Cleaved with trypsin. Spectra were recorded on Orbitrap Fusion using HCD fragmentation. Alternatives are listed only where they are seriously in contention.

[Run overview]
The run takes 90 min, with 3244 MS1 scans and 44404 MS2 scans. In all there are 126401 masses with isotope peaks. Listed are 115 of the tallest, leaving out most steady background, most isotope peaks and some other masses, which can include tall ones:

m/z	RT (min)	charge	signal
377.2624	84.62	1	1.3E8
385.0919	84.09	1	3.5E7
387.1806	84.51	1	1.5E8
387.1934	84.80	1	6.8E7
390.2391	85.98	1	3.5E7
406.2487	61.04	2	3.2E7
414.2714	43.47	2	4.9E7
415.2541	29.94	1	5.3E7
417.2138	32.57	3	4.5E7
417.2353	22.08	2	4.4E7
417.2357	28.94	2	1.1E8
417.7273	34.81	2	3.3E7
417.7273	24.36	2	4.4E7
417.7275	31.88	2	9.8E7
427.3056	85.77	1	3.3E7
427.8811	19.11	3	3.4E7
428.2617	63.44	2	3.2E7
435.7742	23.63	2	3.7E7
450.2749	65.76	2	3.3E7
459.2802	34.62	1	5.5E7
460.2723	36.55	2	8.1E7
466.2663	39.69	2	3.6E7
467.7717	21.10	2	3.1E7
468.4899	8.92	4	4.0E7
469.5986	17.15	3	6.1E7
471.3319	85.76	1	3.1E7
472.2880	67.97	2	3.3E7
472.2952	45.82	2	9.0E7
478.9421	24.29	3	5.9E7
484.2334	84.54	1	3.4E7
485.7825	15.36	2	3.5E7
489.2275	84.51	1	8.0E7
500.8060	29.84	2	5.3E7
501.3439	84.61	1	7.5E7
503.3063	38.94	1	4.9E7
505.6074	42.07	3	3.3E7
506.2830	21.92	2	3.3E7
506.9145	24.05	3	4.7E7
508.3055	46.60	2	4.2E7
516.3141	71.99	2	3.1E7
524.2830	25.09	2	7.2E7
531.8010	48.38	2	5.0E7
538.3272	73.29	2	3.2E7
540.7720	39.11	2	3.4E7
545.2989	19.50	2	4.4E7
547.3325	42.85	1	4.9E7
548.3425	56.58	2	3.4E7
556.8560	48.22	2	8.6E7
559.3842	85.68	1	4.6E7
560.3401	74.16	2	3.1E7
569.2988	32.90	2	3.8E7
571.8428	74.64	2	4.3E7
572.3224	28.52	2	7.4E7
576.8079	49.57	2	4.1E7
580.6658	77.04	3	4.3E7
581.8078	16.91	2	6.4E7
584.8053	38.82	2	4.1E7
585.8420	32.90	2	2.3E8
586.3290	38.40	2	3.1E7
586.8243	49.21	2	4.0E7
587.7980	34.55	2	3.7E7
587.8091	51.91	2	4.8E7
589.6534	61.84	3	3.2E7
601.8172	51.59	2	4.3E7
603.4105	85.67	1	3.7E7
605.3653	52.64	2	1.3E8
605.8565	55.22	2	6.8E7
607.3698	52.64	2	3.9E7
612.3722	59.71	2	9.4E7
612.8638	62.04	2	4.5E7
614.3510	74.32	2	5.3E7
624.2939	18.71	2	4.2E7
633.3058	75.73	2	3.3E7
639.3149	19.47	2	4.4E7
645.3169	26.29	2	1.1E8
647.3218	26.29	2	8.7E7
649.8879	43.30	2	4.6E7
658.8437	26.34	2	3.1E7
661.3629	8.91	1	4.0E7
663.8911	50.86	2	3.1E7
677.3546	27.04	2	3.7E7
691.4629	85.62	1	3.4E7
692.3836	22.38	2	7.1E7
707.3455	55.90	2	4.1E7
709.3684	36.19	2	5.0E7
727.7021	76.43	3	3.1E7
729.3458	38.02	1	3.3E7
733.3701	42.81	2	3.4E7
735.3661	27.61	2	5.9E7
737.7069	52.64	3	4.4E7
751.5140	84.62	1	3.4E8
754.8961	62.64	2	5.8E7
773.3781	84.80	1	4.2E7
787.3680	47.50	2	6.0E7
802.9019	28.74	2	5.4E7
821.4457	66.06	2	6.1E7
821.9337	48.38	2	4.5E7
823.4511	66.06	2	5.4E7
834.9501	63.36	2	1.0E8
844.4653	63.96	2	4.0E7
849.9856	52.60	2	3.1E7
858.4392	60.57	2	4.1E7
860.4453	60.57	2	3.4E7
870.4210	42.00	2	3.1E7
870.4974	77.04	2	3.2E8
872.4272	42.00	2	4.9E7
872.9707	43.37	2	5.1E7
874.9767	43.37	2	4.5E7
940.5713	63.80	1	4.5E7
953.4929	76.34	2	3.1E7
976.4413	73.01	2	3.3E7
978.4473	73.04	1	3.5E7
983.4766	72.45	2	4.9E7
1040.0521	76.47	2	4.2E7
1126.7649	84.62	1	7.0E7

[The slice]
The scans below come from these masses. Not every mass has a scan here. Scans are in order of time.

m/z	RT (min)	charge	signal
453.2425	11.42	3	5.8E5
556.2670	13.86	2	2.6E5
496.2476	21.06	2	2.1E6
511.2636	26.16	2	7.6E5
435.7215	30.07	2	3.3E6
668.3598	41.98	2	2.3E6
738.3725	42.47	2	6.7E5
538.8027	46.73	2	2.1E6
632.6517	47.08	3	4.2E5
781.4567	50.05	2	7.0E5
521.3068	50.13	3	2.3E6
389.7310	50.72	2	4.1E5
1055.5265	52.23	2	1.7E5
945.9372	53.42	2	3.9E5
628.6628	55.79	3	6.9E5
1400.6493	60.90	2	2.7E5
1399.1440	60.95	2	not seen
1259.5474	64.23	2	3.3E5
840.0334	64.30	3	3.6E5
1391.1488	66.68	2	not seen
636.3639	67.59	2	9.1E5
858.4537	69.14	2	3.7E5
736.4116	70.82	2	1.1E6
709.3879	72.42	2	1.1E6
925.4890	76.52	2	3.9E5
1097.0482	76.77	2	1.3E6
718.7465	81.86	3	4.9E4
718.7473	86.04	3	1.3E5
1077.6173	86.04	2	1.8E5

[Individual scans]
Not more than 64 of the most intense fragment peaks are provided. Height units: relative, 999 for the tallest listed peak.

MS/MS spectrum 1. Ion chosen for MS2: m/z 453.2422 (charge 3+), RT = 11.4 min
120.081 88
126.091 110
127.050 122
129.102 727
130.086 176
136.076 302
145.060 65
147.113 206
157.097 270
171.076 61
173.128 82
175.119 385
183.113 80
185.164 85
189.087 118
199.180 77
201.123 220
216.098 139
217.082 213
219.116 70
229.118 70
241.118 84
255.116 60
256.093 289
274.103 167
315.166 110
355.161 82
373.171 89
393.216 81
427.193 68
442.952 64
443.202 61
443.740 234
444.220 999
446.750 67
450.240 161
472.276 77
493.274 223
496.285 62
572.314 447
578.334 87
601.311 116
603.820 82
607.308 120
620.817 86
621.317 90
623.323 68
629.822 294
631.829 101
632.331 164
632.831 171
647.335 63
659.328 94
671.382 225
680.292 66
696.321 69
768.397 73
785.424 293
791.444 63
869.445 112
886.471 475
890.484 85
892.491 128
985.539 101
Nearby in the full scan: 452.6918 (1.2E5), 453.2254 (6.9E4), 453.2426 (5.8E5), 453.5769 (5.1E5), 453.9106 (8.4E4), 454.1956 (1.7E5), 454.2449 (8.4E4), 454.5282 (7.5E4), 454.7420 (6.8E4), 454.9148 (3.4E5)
Peptide call: VGSEVTNVKPGDR
Confidence: almost certain
Interpreted peaks: 175.119 is y1 | 444.220 is y4 | 572.314 is y5 | 671.382 is y6 | 785.424 is y7 | 393.216 is y7(2+) | 886.471 is y8 | 443.740 is y8(2+) | 985.539 is y9 | 493.274 is y9(2+) | 601.311 is y11(2+) | 629.822 is y12(2+) | 157.097 is b2 | 373.171 is b4 | 427.193 is y4-17 | 869.445 is y8-17 | 620.817 is y12-18(2+) | 355.161 is b4-18 | 129.102 is a2 | 127.050 is int(GS-18) | 145.060 is int(GS) | 173.128 is int(VT-28) | 183.113 is int(VT-18) | 189.087 is int(SE-28) | 201.123 is int(VT) | 216.098 is int(TN) | 217.082 is int(SE) | 229.118 is int(EV) | 256.093 is int(GSE-18) | 274.103 is int(GSE) | 315.166 is int(VTN) | 621.317 is y12-18(2+) iso1

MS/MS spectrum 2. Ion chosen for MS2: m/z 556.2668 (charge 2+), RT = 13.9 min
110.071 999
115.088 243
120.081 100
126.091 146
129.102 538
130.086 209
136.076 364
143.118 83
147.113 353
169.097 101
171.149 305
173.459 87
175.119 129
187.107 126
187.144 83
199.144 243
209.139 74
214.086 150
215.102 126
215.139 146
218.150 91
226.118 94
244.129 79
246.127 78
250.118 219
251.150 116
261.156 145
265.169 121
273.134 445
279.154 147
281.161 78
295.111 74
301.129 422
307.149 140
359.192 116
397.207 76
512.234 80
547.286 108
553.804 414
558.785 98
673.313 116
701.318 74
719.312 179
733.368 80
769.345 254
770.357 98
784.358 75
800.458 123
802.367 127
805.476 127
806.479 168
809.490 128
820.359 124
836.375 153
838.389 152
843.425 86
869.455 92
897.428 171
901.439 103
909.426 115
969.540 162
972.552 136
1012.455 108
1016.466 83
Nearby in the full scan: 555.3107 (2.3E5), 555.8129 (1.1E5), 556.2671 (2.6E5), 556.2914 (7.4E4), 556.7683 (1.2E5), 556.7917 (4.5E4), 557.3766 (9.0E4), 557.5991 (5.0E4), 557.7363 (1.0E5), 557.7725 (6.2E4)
Peptide call: VDGNTIDYSK
Confidence: almost certain
Interpreted peaks: 147.113 is y1 | 397.207 is y3 | 512.234 is y4 | 897.428 is y8 | 1012.455 is y9 | 215.102 is b2 | 129.102 is y1-18 | 130.086 is y1-17 | 187.107 is a2 | 244.129 is a3 | 136.076 is imm Y

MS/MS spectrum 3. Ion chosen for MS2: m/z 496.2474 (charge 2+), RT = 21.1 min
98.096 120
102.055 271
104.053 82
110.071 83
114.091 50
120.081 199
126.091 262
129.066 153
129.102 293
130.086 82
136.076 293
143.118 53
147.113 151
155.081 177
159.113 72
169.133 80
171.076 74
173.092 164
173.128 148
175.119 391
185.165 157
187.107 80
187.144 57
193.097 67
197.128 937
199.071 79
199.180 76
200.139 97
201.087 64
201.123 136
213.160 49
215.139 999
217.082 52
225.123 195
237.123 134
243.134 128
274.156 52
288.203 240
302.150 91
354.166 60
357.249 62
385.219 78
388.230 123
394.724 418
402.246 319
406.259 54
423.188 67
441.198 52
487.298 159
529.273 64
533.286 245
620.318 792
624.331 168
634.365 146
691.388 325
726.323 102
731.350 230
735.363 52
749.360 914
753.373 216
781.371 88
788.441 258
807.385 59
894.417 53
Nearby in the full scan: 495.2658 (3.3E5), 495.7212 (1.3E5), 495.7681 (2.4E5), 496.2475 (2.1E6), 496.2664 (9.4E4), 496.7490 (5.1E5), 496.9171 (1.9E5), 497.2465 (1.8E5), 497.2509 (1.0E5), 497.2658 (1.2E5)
Peptide call: EIESMNIR
Confidence: almost certain
Interpreted peaks: 175.119 is y1 | 288.203 is y2 | 402.246 is y3 | 533.286 is y4 | 620.318 is y5 | 749.360 is y6 | 243.134 is b2 | 385.219 is y3-17 | 302.150 is y5-17(2+) | 731.350 is y6-18 | 225.123 is b2-18 | 354.166 is b3-18 | 441.198 is b4-18 | 102.055 is a1 | 215.139 is a2 | 199.071 is int(ES-18) | 217.082 is int(ES) | 104.053 is imm M

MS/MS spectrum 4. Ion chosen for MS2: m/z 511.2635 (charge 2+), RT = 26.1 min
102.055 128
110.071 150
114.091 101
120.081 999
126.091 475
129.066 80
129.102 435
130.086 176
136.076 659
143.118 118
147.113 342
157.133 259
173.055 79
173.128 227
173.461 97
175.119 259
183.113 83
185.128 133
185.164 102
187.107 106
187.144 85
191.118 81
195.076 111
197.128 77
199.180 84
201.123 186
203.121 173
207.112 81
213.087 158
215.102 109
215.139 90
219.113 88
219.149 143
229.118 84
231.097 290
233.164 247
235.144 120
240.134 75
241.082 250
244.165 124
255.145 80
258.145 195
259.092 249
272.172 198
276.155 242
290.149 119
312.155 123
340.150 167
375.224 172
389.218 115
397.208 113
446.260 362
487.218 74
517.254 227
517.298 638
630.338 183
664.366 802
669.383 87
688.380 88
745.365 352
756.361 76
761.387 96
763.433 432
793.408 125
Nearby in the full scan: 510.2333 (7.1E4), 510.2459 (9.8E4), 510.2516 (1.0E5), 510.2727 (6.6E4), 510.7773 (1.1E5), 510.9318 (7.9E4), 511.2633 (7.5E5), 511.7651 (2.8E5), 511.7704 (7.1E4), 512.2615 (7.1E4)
Peptide call: EEVFAAVEK
Confidence: almost certain
Interpreted peaks: 147.113 is y1 | 276.155 is y2 | 375.224 is y3 | 446.260 is y4 | 517.298 is y5 | 664.366 is y6 | 763.433 is y7 | 259.092 is b2 | 129.102 is y1-18 | 130.086 is y1-17 | 258.145 is y2-18 | 241.082 is b2-18 | 340.150 is b3-18 | 487.218 is b4-18 | 102.055 is a1 | 231.097 is a2 | 191.118 is int(FA-28) | 201.123 is int(EV-28) | 219.113 is int(FA) | 229.118 is int(EV) | 290.149 is int(FAA) | 389.218 is int(VFAA) | 120.081 is imm F

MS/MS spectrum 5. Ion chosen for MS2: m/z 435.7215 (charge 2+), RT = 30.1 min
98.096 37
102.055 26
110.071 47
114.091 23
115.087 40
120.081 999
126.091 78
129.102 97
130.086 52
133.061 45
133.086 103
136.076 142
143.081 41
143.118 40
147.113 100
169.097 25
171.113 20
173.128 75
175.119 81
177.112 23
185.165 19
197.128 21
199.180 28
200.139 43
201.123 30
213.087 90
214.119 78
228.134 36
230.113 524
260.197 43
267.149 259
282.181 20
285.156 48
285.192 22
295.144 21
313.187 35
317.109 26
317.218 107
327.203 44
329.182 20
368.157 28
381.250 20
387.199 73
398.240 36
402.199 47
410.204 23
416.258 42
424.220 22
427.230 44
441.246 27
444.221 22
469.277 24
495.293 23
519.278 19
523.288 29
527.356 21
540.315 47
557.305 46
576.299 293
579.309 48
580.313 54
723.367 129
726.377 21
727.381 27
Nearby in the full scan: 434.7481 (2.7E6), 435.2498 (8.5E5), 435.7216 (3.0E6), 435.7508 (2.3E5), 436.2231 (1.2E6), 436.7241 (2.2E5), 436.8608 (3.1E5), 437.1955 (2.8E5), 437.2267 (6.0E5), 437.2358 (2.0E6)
Peptide call: FFGSDGLK
Confidence: almost certain
Interpreted peaks: 147.113 is y1 | 260.197 is y2 | 317.218 is y3 | 519.278 is y5 | 576.299 is y6 | 723.367 is y7 | 295.144 is b2 | 129.102 is y1-18 | 130.086 is y1-17 | 267.149 is a2 | 143.118 is int(GL-28) | 171.113 is int(GL) | 317.109 is int(GSDG) | 120.081 is imm F

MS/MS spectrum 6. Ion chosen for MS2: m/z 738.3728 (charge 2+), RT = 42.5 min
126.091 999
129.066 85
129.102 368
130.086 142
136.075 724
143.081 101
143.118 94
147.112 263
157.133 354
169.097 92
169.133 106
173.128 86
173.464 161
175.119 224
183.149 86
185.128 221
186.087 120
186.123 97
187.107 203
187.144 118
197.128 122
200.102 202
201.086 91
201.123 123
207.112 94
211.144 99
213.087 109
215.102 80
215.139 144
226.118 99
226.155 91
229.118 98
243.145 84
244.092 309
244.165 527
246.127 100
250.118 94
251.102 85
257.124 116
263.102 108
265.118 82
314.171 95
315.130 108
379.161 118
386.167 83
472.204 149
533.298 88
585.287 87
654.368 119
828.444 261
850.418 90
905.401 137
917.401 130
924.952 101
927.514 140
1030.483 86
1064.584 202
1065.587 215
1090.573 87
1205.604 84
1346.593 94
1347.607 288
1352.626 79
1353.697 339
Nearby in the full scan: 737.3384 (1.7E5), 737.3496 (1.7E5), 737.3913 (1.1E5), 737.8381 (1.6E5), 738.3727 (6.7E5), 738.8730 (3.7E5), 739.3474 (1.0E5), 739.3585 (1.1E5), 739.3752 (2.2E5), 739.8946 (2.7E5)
Peptide call: AAGADYVGGDELIPK
Confidence: almost certain
Interpreted peaks: 147.112 is y1 | 244.165 is y2 | 828.444 is y8 | 927.514 is y9 | 1090.573 is y10 | 1205.604 is y11 | 143.081 is b2 | 200.102 is b3 | 386.167 is b5 | 129.102 is y1-18 | 130.086 is y1-17 | 226.155 is y2-18 | 244.092 is int(GAD) | 315.130 is int(AGAD) | 136.075 is imm Y

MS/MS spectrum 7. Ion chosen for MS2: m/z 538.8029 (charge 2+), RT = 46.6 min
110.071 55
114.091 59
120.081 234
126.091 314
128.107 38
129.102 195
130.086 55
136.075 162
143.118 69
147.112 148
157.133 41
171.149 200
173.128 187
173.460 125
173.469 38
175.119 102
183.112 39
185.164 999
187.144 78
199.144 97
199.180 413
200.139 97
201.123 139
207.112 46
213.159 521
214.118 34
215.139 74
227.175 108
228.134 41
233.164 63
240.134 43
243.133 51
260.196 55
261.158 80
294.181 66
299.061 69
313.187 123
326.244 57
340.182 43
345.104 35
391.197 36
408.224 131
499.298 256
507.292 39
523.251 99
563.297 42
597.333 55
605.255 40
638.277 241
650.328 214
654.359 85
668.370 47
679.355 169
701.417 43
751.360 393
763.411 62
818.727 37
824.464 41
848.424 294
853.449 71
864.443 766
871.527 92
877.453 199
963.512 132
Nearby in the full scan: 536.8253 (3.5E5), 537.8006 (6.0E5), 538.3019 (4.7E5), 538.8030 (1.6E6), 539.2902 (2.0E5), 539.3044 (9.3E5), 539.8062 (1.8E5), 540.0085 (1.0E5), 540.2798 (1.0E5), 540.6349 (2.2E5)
Peptide call: IVILDDNFK
Confidence: almost certain
Interpreted peaks: 147.112 is y1 | 294.181 is y2 | 408.224 is y3 | 523.251 is y4 | 638.277 is y5 | 751.360 is y6 | 864.443 is y7 | 963.512 is y8 | 213.159 is b2 | 326.244 is b3 | 129.102 is y1-18 | 130.086 is y1-17 | 391.197 is y3-17 | 185.164 is a2 | 199.180 is int(IL-28) | 227.175 is int(IL) | 345.104 is int(DDN) | 120.081 is imm F

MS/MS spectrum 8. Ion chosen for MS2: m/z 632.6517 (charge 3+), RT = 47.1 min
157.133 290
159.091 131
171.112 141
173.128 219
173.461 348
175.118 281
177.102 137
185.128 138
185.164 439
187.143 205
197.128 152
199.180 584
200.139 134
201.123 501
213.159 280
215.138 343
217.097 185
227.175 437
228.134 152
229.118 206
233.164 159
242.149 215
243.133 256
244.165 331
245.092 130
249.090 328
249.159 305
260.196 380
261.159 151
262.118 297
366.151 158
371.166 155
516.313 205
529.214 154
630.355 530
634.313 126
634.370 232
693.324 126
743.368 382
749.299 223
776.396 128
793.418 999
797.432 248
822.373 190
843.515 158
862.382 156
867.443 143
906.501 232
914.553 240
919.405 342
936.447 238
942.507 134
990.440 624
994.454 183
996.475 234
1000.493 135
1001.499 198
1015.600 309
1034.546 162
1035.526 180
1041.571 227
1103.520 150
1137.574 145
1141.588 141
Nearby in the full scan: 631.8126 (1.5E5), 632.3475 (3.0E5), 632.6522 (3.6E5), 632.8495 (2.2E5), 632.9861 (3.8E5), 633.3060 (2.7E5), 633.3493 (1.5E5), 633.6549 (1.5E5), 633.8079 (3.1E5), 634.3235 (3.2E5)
Peptide call: no confident match

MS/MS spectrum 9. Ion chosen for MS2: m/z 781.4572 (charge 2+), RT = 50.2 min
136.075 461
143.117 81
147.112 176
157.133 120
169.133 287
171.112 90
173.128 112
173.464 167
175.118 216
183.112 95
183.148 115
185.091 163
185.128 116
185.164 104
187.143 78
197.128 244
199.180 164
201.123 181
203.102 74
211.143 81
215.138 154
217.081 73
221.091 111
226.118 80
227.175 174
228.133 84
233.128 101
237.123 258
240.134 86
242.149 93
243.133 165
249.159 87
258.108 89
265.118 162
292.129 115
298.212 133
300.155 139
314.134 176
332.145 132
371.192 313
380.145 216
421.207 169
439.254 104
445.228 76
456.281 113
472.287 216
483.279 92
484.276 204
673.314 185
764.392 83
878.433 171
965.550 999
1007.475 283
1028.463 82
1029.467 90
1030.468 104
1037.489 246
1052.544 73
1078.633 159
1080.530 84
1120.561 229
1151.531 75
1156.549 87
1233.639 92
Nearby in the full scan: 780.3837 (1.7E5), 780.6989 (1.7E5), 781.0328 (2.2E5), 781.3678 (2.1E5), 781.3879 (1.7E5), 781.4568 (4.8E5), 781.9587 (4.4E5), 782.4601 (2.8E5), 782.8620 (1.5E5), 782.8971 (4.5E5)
Peptide call: IAGELLPSVIHVSAR
Confidence: highly likely
Interpreted peaks: 175.118 is y1 | 965.550 is y9 | 483.279 is y9(2+) | 1078.633 is y10 | 185.128 is b2 | 242.149 is b3 | 371.192 is b4 | 484.276 is b5 | 157.133 is a2 | 456.281 is a5 | 258.108 is int(AGE) | 300.155 is int(GEL)

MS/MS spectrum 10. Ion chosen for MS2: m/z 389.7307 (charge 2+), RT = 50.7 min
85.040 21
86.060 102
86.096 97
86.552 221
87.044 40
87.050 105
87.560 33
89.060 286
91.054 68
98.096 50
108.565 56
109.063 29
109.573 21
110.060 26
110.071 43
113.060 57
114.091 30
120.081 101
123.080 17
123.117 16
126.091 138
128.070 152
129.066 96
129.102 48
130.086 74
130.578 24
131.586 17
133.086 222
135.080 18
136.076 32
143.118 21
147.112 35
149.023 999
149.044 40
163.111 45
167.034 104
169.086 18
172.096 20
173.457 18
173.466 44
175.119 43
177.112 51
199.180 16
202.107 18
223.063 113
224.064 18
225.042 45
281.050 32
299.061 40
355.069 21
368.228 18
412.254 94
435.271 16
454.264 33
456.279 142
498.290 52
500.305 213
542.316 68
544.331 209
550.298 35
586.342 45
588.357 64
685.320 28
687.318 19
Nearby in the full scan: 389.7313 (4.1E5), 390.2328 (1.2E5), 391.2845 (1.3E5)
Peptide call: unknown

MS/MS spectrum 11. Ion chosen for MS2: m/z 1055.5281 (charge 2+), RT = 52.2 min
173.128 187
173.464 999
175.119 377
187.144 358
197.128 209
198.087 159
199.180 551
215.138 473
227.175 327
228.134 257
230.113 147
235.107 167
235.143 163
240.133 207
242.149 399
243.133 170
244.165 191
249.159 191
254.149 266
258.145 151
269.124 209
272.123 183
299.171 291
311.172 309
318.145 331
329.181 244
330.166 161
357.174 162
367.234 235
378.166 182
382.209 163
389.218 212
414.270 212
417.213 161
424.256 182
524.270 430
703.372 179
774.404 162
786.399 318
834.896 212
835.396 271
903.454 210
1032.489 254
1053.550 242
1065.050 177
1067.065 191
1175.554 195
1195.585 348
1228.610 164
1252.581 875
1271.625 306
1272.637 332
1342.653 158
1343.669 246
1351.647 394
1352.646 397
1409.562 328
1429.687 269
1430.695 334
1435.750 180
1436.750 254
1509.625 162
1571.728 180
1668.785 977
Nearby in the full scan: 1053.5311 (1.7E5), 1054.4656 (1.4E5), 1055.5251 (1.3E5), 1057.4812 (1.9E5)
Peptide call: LIGSAPGYVGYEEAGQLTER
Confidence: almost certain
Interpreted peaks: 175.119 is y1 | 703.372 is y6 | 774.404 is y7 | 903.454 is y8 | 1032.489 is y9 | 1252.581 is y11 | 1351.647 is y12 | 1571.728 is y14 | 1668.785 is y15 | 834.896 is y15(2+) | 227.175 is b2 | 424.256 is b5-18 | 199.180 is a2 | 240.133 is int(IGS-18) | 258.145 is int(IGS) | 299.171 is int(GQL) | 318.145 is int(PGY) | 329.181 is int(IGSA) | 417.213 is int(PGYV) | 835.396 is y15(2+) iso1 | 1352.646 is y12 iso1

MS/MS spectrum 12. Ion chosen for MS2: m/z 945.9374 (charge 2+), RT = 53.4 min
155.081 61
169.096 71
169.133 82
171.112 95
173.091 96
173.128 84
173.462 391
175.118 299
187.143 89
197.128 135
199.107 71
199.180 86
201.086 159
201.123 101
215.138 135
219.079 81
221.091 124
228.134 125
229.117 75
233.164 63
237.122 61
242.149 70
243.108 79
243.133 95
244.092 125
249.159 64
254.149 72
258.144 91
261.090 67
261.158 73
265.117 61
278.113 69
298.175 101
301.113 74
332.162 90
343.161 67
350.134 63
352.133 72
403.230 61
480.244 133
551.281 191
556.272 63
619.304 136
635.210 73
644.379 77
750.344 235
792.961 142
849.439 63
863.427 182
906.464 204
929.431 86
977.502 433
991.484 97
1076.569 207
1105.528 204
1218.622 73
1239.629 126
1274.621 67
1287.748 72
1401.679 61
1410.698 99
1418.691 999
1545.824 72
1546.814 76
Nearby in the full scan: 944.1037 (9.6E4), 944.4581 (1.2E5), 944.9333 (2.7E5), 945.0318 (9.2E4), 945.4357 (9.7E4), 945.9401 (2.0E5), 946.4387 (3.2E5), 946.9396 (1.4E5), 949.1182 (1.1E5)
Peptide call: YGMEGNYVAGANIAGFEK
Confidence: almost certain
Interpreted peaks: 480.244 is y4 | 551.281 is y5 | 849.439 is y8 | 906.464 is y9 | 977.502 is y10 | 1076.569 is y11 | 1239.629 is y12 | 1410.698 is y14 | 221.091 is b2 | 352.133 is b3 | 258.144 is y2-18 | 635.210 is b6-17 | 228.134 is int(VAG) | 242.149 is int(IAG) | 243.108 is int(GAN) | 301.113 is int(EGN)

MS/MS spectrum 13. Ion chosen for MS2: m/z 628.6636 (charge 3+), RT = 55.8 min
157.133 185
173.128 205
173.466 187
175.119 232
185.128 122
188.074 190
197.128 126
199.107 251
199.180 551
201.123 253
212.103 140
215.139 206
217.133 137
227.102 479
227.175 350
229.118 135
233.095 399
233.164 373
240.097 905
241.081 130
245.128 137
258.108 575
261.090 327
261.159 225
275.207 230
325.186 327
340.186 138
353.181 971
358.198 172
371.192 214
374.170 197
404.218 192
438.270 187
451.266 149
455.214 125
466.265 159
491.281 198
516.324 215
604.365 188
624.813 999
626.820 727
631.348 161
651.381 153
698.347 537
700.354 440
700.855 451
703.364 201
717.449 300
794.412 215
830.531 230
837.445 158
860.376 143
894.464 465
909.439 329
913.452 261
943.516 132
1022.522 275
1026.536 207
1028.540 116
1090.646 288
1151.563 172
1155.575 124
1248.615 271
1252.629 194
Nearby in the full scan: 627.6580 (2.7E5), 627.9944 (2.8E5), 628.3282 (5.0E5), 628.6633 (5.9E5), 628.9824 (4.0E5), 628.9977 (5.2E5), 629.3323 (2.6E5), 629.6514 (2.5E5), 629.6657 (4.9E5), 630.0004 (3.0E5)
Peptide call: MEAVMDNPYILITDKK as its M+3 isotope
Confidence: more likely than not
Interpreted peaks: 275.207 is y2 | 491.281 is y4 | 604.365 is y5 | 717.449 is y6 | 830.531 is y7 | 1090.646 is y9 | 261.090 is b2 | 233.095 is a2

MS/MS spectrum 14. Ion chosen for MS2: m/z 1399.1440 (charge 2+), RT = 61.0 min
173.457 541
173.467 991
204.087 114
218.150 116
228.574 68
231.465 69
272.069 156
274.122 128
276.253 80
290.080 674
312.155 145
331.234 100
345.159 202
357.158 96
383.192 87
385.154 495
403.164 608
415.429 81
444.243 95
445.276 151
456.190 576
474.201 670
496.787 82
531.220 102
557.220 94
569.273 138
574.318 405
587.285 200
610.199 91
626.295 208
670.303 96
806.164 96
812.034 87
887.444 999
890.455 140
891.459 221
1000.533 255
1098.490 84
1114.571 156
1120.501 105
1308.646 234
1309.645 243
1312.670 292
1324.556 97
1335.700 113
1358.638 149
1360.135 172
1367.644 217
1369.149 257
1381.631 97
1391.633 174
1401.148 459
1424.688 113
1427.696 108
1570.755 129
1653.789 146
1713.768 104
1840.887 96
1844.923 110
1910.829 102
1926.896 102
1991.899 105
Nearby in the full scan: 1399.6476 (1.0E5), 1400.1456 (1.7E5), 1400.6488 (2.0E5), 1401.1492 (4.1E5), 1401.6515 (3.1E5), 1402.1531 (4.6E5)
Peptide call: EC(cam)IALGYSSVM(ox)FDGHNLPTDENLAK
Confidence: almost certain
Interpreted peaks: 218.150 is y2 | 331.234 is y3 | 445.276 is y4 | 574.318 is y5 | 887.444 is y8 | 1000.533 is y9 | 1114.571 is y10 | 1308.646 is y12 | 1570.755 is y14 | 290.080 is b2 | 403.164 is b3 | 474.201 is b4 | 587.285 is b5 | 1910.829 is b17 | 1653.789 is y15-64 | 272.069 is b2-18 | 385.154 is b3-18 | 456.190 is b4-18 | 569.273 is b5-18 | 626.295 is b6-18 | 274.122 is int(C(cam)I) | 345.159 is int(C(cam)IA) | 557.220 is int(PTDEN) | 670.303 is int(PTDENL) | 1309.645 is y12 iso1

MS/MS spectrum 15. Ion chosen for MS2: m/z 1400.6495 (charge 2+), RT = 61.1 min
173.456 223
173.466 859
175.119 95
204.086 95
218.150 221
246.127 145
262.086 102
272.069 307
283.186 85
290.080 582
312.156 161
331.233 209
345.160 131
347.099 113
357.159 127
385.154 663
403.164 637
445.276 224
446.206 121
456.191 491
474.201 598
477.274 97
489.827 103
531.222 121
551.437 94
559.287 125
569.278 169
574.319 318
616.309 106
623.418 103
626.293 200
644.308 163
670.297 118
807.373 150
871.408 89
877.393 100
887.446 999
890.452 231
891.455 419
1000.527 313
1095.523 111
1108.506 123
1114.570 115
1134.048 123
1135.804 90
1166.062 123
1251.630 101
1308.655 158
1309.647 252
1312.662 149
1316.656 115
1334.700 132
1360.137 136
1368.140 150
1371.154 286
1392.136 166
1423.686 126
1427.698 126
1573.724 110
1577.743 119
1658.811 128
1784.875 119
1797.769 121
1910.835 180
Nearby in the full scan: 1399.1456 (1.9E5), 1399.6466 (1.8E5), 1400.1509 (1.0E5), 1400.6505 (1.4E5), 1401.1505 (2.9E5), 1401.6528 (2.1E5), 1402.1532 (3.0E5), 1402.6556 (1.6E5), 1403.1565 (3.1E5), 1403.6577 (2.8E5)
Peptide call: EC(cam)IALGYSSVM(ox)FDGHNLPTDENLAK as its M+3 isotope
Confidence: almost certain
Interpreted peaks: 218.150 is y2 | 331.233 is y3 | 445.276 is y4 | 574.319 is y5 | 887.446 is y8 | 1000.527 is y9 | 1114.570 is y10 | 1251.630 is y11 | 1308.655 is y12 | 1423.686 is y13 | 290.080 is b2 | 403.164 is b3 | 474.201 is b4 | 644.308 is b6 | 807.373 is b7 | 1797.769 is b16 | 1910.835 is b17 | 272.069 is b2-18 | 385.154 is b3-18 | 456.191 is b4-18 | 569.278 is b5-18 | 626.293 is b6-18 | 262.086 is a2 | 446.206 is a4 | 616.309 is a6 | 345.160 is int(C(cam)IA) | 1309.647 is y12 iso1

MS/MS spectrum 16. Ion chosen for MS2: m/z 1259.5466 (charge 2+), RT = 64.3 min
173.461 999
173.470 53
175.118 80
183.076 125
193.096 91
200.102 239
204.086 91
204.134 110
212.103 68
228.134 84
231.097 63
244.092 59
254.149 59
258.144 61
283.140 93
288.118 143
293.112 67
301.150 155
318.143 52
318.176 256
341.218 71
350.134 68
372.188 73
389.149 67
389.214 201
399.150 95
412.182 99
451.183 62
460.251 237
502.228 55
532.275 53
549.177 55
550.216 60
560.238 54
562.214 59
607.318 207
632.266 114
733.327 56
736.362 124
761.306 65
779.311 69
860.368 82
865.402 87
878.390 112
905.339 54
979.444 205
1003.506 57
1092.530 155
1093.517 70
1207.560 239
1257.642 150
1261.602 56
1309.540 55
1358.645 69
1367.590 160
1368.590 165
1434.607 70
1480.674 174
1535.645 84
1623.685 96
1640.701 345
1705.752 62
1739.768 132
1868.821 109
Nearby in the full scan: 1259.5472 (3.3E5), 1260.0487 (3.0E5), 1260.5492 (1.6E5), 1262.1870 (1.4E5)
Peptide call: AQTEGYEVC(cam)LC(cam)DINEEFAANGK
Confidence: almost certain
Interpreted peaks: 204.134 is y2 | 318.176 is y3 | 389.214 is y4 | 460.251 is y5 | 607.318 is y6 | 736.362 is y7 | 865.402 is y8 | 979.444 is y9 | 1092.530 is y10 | 1207.560 is y11 | 1367.590 is y12 | 1480.674 is y13 | 1640.701 is y14 | 1739.768 is y15 | 1868.821 is y16 | 200.102 is b2 | 301.150 is b3 | 779.311 is b7 | 878.390 is b8 | 372.188 is y4-17 | 1623.685 is y14-17 | 183.076 is b2-17 | 283.140 is b3-18 | 412.182 is b4-18 | 632.266 is b6-18 | 761.306 is b7-18 | 860.368 is b8-18 | 228.134 is int(IN) | 231.097 is int(TE) | 244.092 is int(NE) | 288.118 is int(TEG) | 293.112 is int(YE) | 350.134 is int(EGY) | 389.149 is int(EVC(cam)) | 451.183 is int(TEGY) | 549.177 is int(C(cam)LC(cam)D) | 1368.590 is y12 iso1

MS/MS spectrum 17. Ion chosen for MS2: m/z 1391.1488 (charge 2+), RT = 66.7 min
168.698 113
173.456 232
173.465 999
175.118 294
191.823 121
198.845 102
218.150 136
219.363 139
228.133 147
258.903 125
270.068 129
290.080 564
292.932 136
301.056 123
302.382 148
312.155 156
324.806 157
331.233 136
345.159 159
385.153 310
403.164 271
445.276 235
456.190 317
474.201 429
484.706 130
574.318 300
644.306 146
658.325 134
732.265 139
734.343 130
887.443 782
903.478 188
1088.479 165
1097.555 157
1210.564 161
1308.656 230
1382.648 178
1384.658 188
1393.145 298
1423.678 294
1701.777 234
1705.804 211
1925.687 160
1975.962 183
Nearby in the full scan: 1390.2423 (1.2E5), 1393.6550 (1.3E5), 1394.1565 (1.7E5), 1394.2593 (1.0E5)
Against scan 14, the neutral mass is about 15.99 Da lighter. The peaks in common include scan 14's b3, b4, y2, y3, y4, y5, y8 and y12.
Peptide call: EC(cam)IALGYSSVMFDGHNLPTDENLAK
Confidence: almost certain
Interpreted peaks: 218.150 is y2 | 331.233 is y3 | 445.276 is y4 | 574.318 is y5 | 887.443 is y8 | 1308.656 is y12 | 1423.678 is y13 | 1701.777 is y15 | 290.080 is b2 | 403.164 is b3 | 474.201 is b4 | 644.306 is b6 | 385.153 is b3-18 | 456.190 is b4-18 | 228.133 is int(NL) | 345.159 is int(C(cam)IA)

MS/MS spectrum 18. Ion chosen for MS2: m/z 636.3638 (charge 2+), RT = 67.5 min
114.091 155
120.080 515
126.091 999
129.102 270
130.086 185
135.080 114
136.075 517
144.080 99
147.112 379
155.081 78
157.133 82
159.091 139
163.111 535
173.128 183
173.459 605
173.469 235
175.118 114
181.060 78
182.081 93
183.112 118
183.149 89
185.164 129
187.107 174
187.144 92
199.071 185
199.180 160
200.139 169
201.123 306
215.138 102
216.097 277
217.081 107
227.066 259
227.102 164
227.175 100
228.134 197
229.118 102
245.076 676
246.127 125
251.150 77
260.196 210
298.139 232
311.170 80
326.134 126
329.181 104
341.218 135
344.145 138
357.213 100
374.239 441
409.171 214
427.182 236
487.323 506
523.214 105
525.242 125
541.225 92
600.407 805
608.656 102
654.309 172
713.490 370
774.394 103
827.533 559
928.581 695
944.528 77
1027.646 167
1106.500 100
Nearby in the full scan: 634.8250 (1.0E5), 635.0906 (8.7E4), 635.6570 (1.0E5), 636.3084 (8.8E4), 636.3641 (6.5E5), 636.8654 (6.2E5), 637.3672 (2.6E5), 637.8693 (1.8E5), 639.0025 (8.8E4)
Peptide call: EDVTNIILNLK
Confidence: about even
Next best: EDVTNILLNLK, about even
These differ only by I and L, which have the same mass.
Interpreted peaks, taking the likeliest candidate: 147.112 is y1 | 260.196 is y2 | 374.239 is y3 | 487.323 is y4 | 600.407 is y5 | 713.490 is y6 | 827.533 is y7 | 928.581 is y8 | 1027.646 is y9 | 245.076 is b2 | 344.145 is b3 | 129.102 is y1-18 | 130.086 is y1-17 | 357.213 is y3-17 | 227.066 is b2-18 | 326.134 is b3-18 | 427.182 is b4-18 | 541.225 is b5-18 | 654.309 is b6-18 | 217.081 is a2 | 173.128 is int(VT-28) | 183.112 is int(VT-18) | 199.180 is int(II-28) | 200.139 is int(NI-28) | 201.123 is int(VT) | 216.097 is int(TN) | 227.175 is int(II) | 228.134 is int(NI) | 311.170 is int(TNI-18) | 329.181 is int(TNI) | 341.218 is int(NII)

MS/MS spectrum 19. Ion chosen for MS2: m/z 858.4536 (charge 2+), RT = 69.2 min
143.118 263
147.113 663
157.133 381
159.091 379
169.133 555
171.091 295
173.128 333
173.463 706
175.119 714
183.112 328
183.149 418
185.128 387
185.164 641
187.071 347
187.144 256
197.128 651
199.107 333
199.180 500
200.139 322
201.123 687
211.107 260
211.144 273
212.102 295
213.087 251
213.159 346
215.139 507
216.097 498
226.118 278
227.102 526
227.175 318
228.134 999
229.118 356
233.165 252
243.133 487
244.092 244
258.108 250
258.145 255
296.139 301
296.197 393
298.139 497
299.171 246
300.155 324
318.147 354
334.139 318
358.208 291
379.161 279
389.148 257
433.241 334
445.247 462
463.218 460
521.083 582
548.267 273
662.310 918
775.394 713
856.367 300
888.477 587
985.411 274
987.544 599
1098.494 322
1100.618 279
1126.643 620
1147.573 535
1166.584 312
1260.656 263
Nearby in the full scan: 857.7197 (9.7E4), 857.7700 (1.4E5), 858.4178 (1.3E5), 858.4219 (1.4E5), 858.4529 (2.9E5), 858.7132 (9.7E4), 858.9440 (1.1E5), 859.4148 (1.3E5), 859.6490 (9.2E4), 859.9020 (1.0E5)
Peptide call: LNLDC(cam)IVILGGN(deam)GTQK
Confidence: almost certain
Interpreted peaks: 147.113 is y1 | 433.241 is y4 | 548.267 is y5 | 662.310 is y7 | 775.394 is y8 | 888.477 is y9 | 987.544 is y10 | 1260.656 is y12 | 228.134 is b2 | 258.145 is y2-17 | 358.208 is y3-18 | 211.107 is b2-17 | 200.139 is a2 | 389.148 is int(LDC(cam))

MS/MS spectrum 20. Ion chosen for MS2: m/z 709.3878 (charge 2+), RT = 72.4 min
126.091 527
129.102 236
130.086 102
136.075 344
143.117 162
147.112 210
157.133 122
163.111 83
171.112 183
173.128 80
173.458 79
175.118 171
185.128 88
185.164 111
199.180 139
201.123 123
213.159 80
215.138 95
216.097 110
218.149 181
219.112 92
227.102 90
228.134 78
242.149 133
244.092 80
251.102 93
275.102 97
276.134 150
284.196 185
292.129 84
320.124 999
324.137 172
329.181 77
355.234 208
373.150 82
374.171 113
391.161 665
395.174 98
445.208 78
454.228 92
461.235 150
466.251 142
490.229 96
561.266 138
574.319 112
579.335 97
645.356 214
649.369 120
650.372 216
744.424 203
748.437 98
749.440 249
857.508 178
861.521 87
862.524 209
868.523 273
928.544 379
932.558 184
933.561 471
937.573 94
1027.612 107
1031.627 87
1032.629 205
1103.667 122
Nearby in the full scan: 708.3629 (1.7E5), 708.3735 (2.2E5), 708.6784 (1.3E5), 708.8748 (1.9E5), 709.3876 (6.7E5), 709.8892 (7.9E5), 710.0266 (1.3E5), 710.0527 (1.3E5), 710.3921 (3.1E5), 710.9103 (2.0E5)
Peptide call: DGFAVALVALNEAK
Confidence: almost certain
Interpreted peaks: 147.112 is y1 | 218.149 is y2 | 461.235 is y4 | 574.319 is y5 | 645.356 is y6 | 744.424 is y7 | 857.508 is y8 | 928.544 is y9 | 1027.612 is y10 | 320.124 is b3 | 391.161 is b4 | 490.229 is b5 | 561.266 is b6 | 129.102 is y1-18 | 130.086 is y1-17 | 201.123 is y2-17 | 329.181 is y3-18 | 373.150 is b4-18 | 292.129 is a3 | 242.149 is int(AVA) | 276.134 is int(GFA) | 284.196 is int(VAL) | 355.234 is int(AVAL)

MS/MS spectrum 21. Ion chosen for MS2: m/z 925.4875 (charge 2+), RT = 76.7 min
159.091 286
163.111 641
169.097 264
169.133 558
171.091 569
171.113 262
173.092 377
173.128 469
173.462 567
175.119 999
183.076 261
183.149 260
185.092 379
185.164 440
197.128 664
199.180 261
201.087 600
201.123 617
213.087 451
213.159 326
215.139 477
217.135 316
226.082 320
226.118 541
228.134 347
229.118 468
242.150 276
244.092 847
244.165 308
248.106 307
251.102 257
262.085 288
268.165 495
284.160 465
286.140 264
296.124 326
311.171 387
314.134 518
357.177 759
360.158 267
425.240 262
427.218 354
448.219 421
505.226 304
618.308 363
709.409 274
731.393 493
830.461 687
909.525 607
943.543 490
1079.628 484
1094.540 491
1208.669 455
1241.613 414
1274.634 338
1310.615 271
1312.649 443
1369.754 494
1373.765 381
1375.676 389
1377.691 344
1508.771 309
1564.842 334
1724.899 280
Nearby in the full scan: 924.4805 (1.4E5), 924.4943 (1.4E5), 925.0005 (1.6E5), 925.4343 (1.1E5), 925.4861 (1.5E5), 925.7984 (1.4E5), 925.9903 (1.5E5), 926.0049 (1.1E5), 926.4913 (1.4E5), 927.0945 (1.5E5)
Peptide call: unidentified

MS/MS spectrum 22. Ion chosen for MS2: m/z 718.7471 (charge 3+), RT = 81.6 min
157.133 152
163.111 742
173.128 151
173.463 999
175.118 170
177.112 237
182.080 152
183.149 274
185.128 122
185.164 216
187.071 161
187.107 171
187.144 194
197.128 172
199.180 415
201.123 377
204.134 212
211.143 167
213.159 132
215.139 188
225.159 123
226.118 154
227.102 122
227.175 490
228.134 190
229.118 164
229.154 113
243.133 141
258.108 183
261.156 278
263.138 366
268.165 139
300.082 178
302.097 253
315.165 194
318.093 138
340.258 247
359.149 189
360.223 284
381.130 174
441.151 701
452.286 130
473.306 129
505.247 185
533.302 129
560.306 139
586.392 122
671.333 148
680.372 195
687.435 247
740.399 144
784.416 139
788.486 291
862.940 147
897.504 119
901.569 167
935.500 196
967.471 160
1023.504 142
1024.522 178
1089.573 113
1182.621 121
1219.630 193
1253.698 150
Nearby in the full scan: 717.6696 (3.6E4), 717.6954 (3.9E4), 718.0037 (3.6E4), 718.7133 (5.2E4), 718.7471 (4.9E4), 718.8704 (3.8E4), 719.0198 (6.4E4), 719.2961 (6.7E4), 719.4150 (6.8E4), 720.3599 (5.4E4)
Peptide call: LLIIAEDVEGEALTTLIVNK
Confidence: almost certain
Interpreted peaks: 261.156 is y2 | 360.223 is y3 | 473.306 is y4 | 586.392 is y5 | 687.435 is y6 | 788.486 is y7 | 901.569 is y8 | 227.175 is b2 | 340.258 is b3 | 1182.621 is b11 | 199.180 is a2 | 258.108 is int(GEA)

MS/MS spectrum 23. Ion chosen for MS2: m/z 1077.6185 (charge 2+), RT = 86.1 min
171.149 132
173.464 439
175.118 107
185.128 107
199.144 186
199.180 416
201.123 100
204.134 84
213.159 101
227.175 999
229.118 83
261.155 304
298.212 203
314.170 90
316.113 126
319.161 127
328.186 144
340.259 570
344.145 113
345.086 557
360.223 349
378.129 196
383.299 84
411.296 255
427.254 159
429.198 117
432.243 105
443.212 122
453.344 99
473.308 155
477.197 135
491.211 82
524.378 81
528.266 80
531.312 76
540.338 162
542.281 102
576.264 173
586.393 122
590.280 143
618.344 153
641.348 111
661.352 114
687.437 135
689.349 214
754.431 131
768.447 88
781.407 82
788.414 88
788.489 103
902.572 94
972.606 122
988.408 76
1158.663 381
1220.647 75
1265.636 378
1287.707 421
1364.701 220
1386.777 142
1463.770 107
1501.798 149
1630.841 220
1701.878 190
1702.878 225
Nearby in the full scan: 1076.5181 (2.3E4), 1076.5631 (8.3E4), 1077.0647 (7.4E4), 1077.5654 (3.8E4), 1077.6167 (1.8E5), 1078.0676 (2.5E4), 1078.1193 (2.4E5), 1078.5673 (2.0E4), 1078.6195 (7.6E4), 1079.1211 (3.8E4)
The same neutral mass as scan 22, at another charge, but 4 min later. Shared peaks include that scan's b2, b3, y2, y3, y4, y5, y6 and y7.
Peptide call: LLIIAEDVEGEALTTLIVNK
Confidence: almost certain
Interpreted peaks: 261.155 is y2 | 360.223 is y3 | 473.308 is y4 | 586.393 is y5 | 687.437 is y6 | 788.489 is y7 | 972.606 is y9 | 1158.663 is y11 | 1287.707 is y12 | 1386.777 is y13 | 1501.798 is y14 | 1630.841 is y15 | 1701.878 is y16 | 227.175 is b2 | 340.259 is b3 | 453.344 is b4 | 524.378 is b5 | 768.447 is b7 | 199.180 is a2 | 185.128 is int(IA) | 201.123 is int(VE-28) | 213.159 is int(IV) | 229.118 is int(VE) | 298.212 is int(IIA) | 314.170 is int(IAE) | 316.113 is int(AED) | 344.145 is int(EDV) | 411.296 is int(LIIA) | 427.254 is int(IIAE) | 429.198 is int(IAED) | 1702.878 is y16 iso1

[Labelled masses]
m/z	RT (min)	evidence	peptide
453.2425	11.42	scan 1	VGSEVTNVKPGDR
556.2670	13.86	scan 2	VDGNTIDYSK
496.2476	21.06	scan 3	EIESMNIR
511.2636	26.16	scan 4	EEVFAAVEK
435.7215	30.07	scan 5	FFGSDGLK
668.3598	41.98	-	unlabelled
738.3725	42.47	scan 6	AAGADYVGGDELIPK
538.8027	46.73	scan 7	IVILDDNFK
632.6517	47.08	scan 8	unlabelled
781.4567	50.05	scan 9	IAGELLPSVIHVSAR
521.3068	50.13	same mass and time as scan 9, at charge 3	IAGELLPSVIHVSAR
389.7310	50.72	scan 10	unlabelled
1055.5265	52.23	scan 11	LIGSAPGYVGYEEAGQLTER
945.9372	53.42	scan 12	YGMEGNYVAGANIAGFEK
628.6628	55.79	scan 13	MEAVMDNPYILITDKK as its M+3 isotope (uncertain)
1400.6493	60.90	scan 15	EC(cam)IALGYSSVM(ox)FDGHNLPTDENLAK as its M+3 isotope
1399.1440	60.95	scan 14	EC(cam)IALGYSSVM(ox)FDGHNLPTDENLAK
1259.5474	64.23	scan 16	AQTEGYEVC(cam)LC(cam)DINEEFAANGK
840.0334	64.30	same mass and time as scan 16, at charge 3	AQTEGYEVC(cam)LC(cam)DINEEFAANGK
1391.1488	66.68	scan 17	EC(cam)IALGYSSVMFDGHNLPTDENLAK
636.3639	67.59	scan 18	EDVTNIILNLK (I or L uncertain)
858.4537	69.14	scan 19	LNLDC(cam)IVILGGN(deam)GTQK
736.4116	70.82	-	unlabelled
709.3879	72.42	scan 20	DGFAVALVALNEAK
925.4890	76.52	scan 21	unlabelled
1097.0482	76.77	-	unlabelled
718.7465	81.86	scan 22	LLIIAEDVEGEALTTLIVNK
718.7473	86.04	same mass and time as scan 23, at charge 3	LLIIAEDVEGEALTTLIVNK
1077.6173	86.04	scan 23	LLIIAEDVEGEALTTLIVNK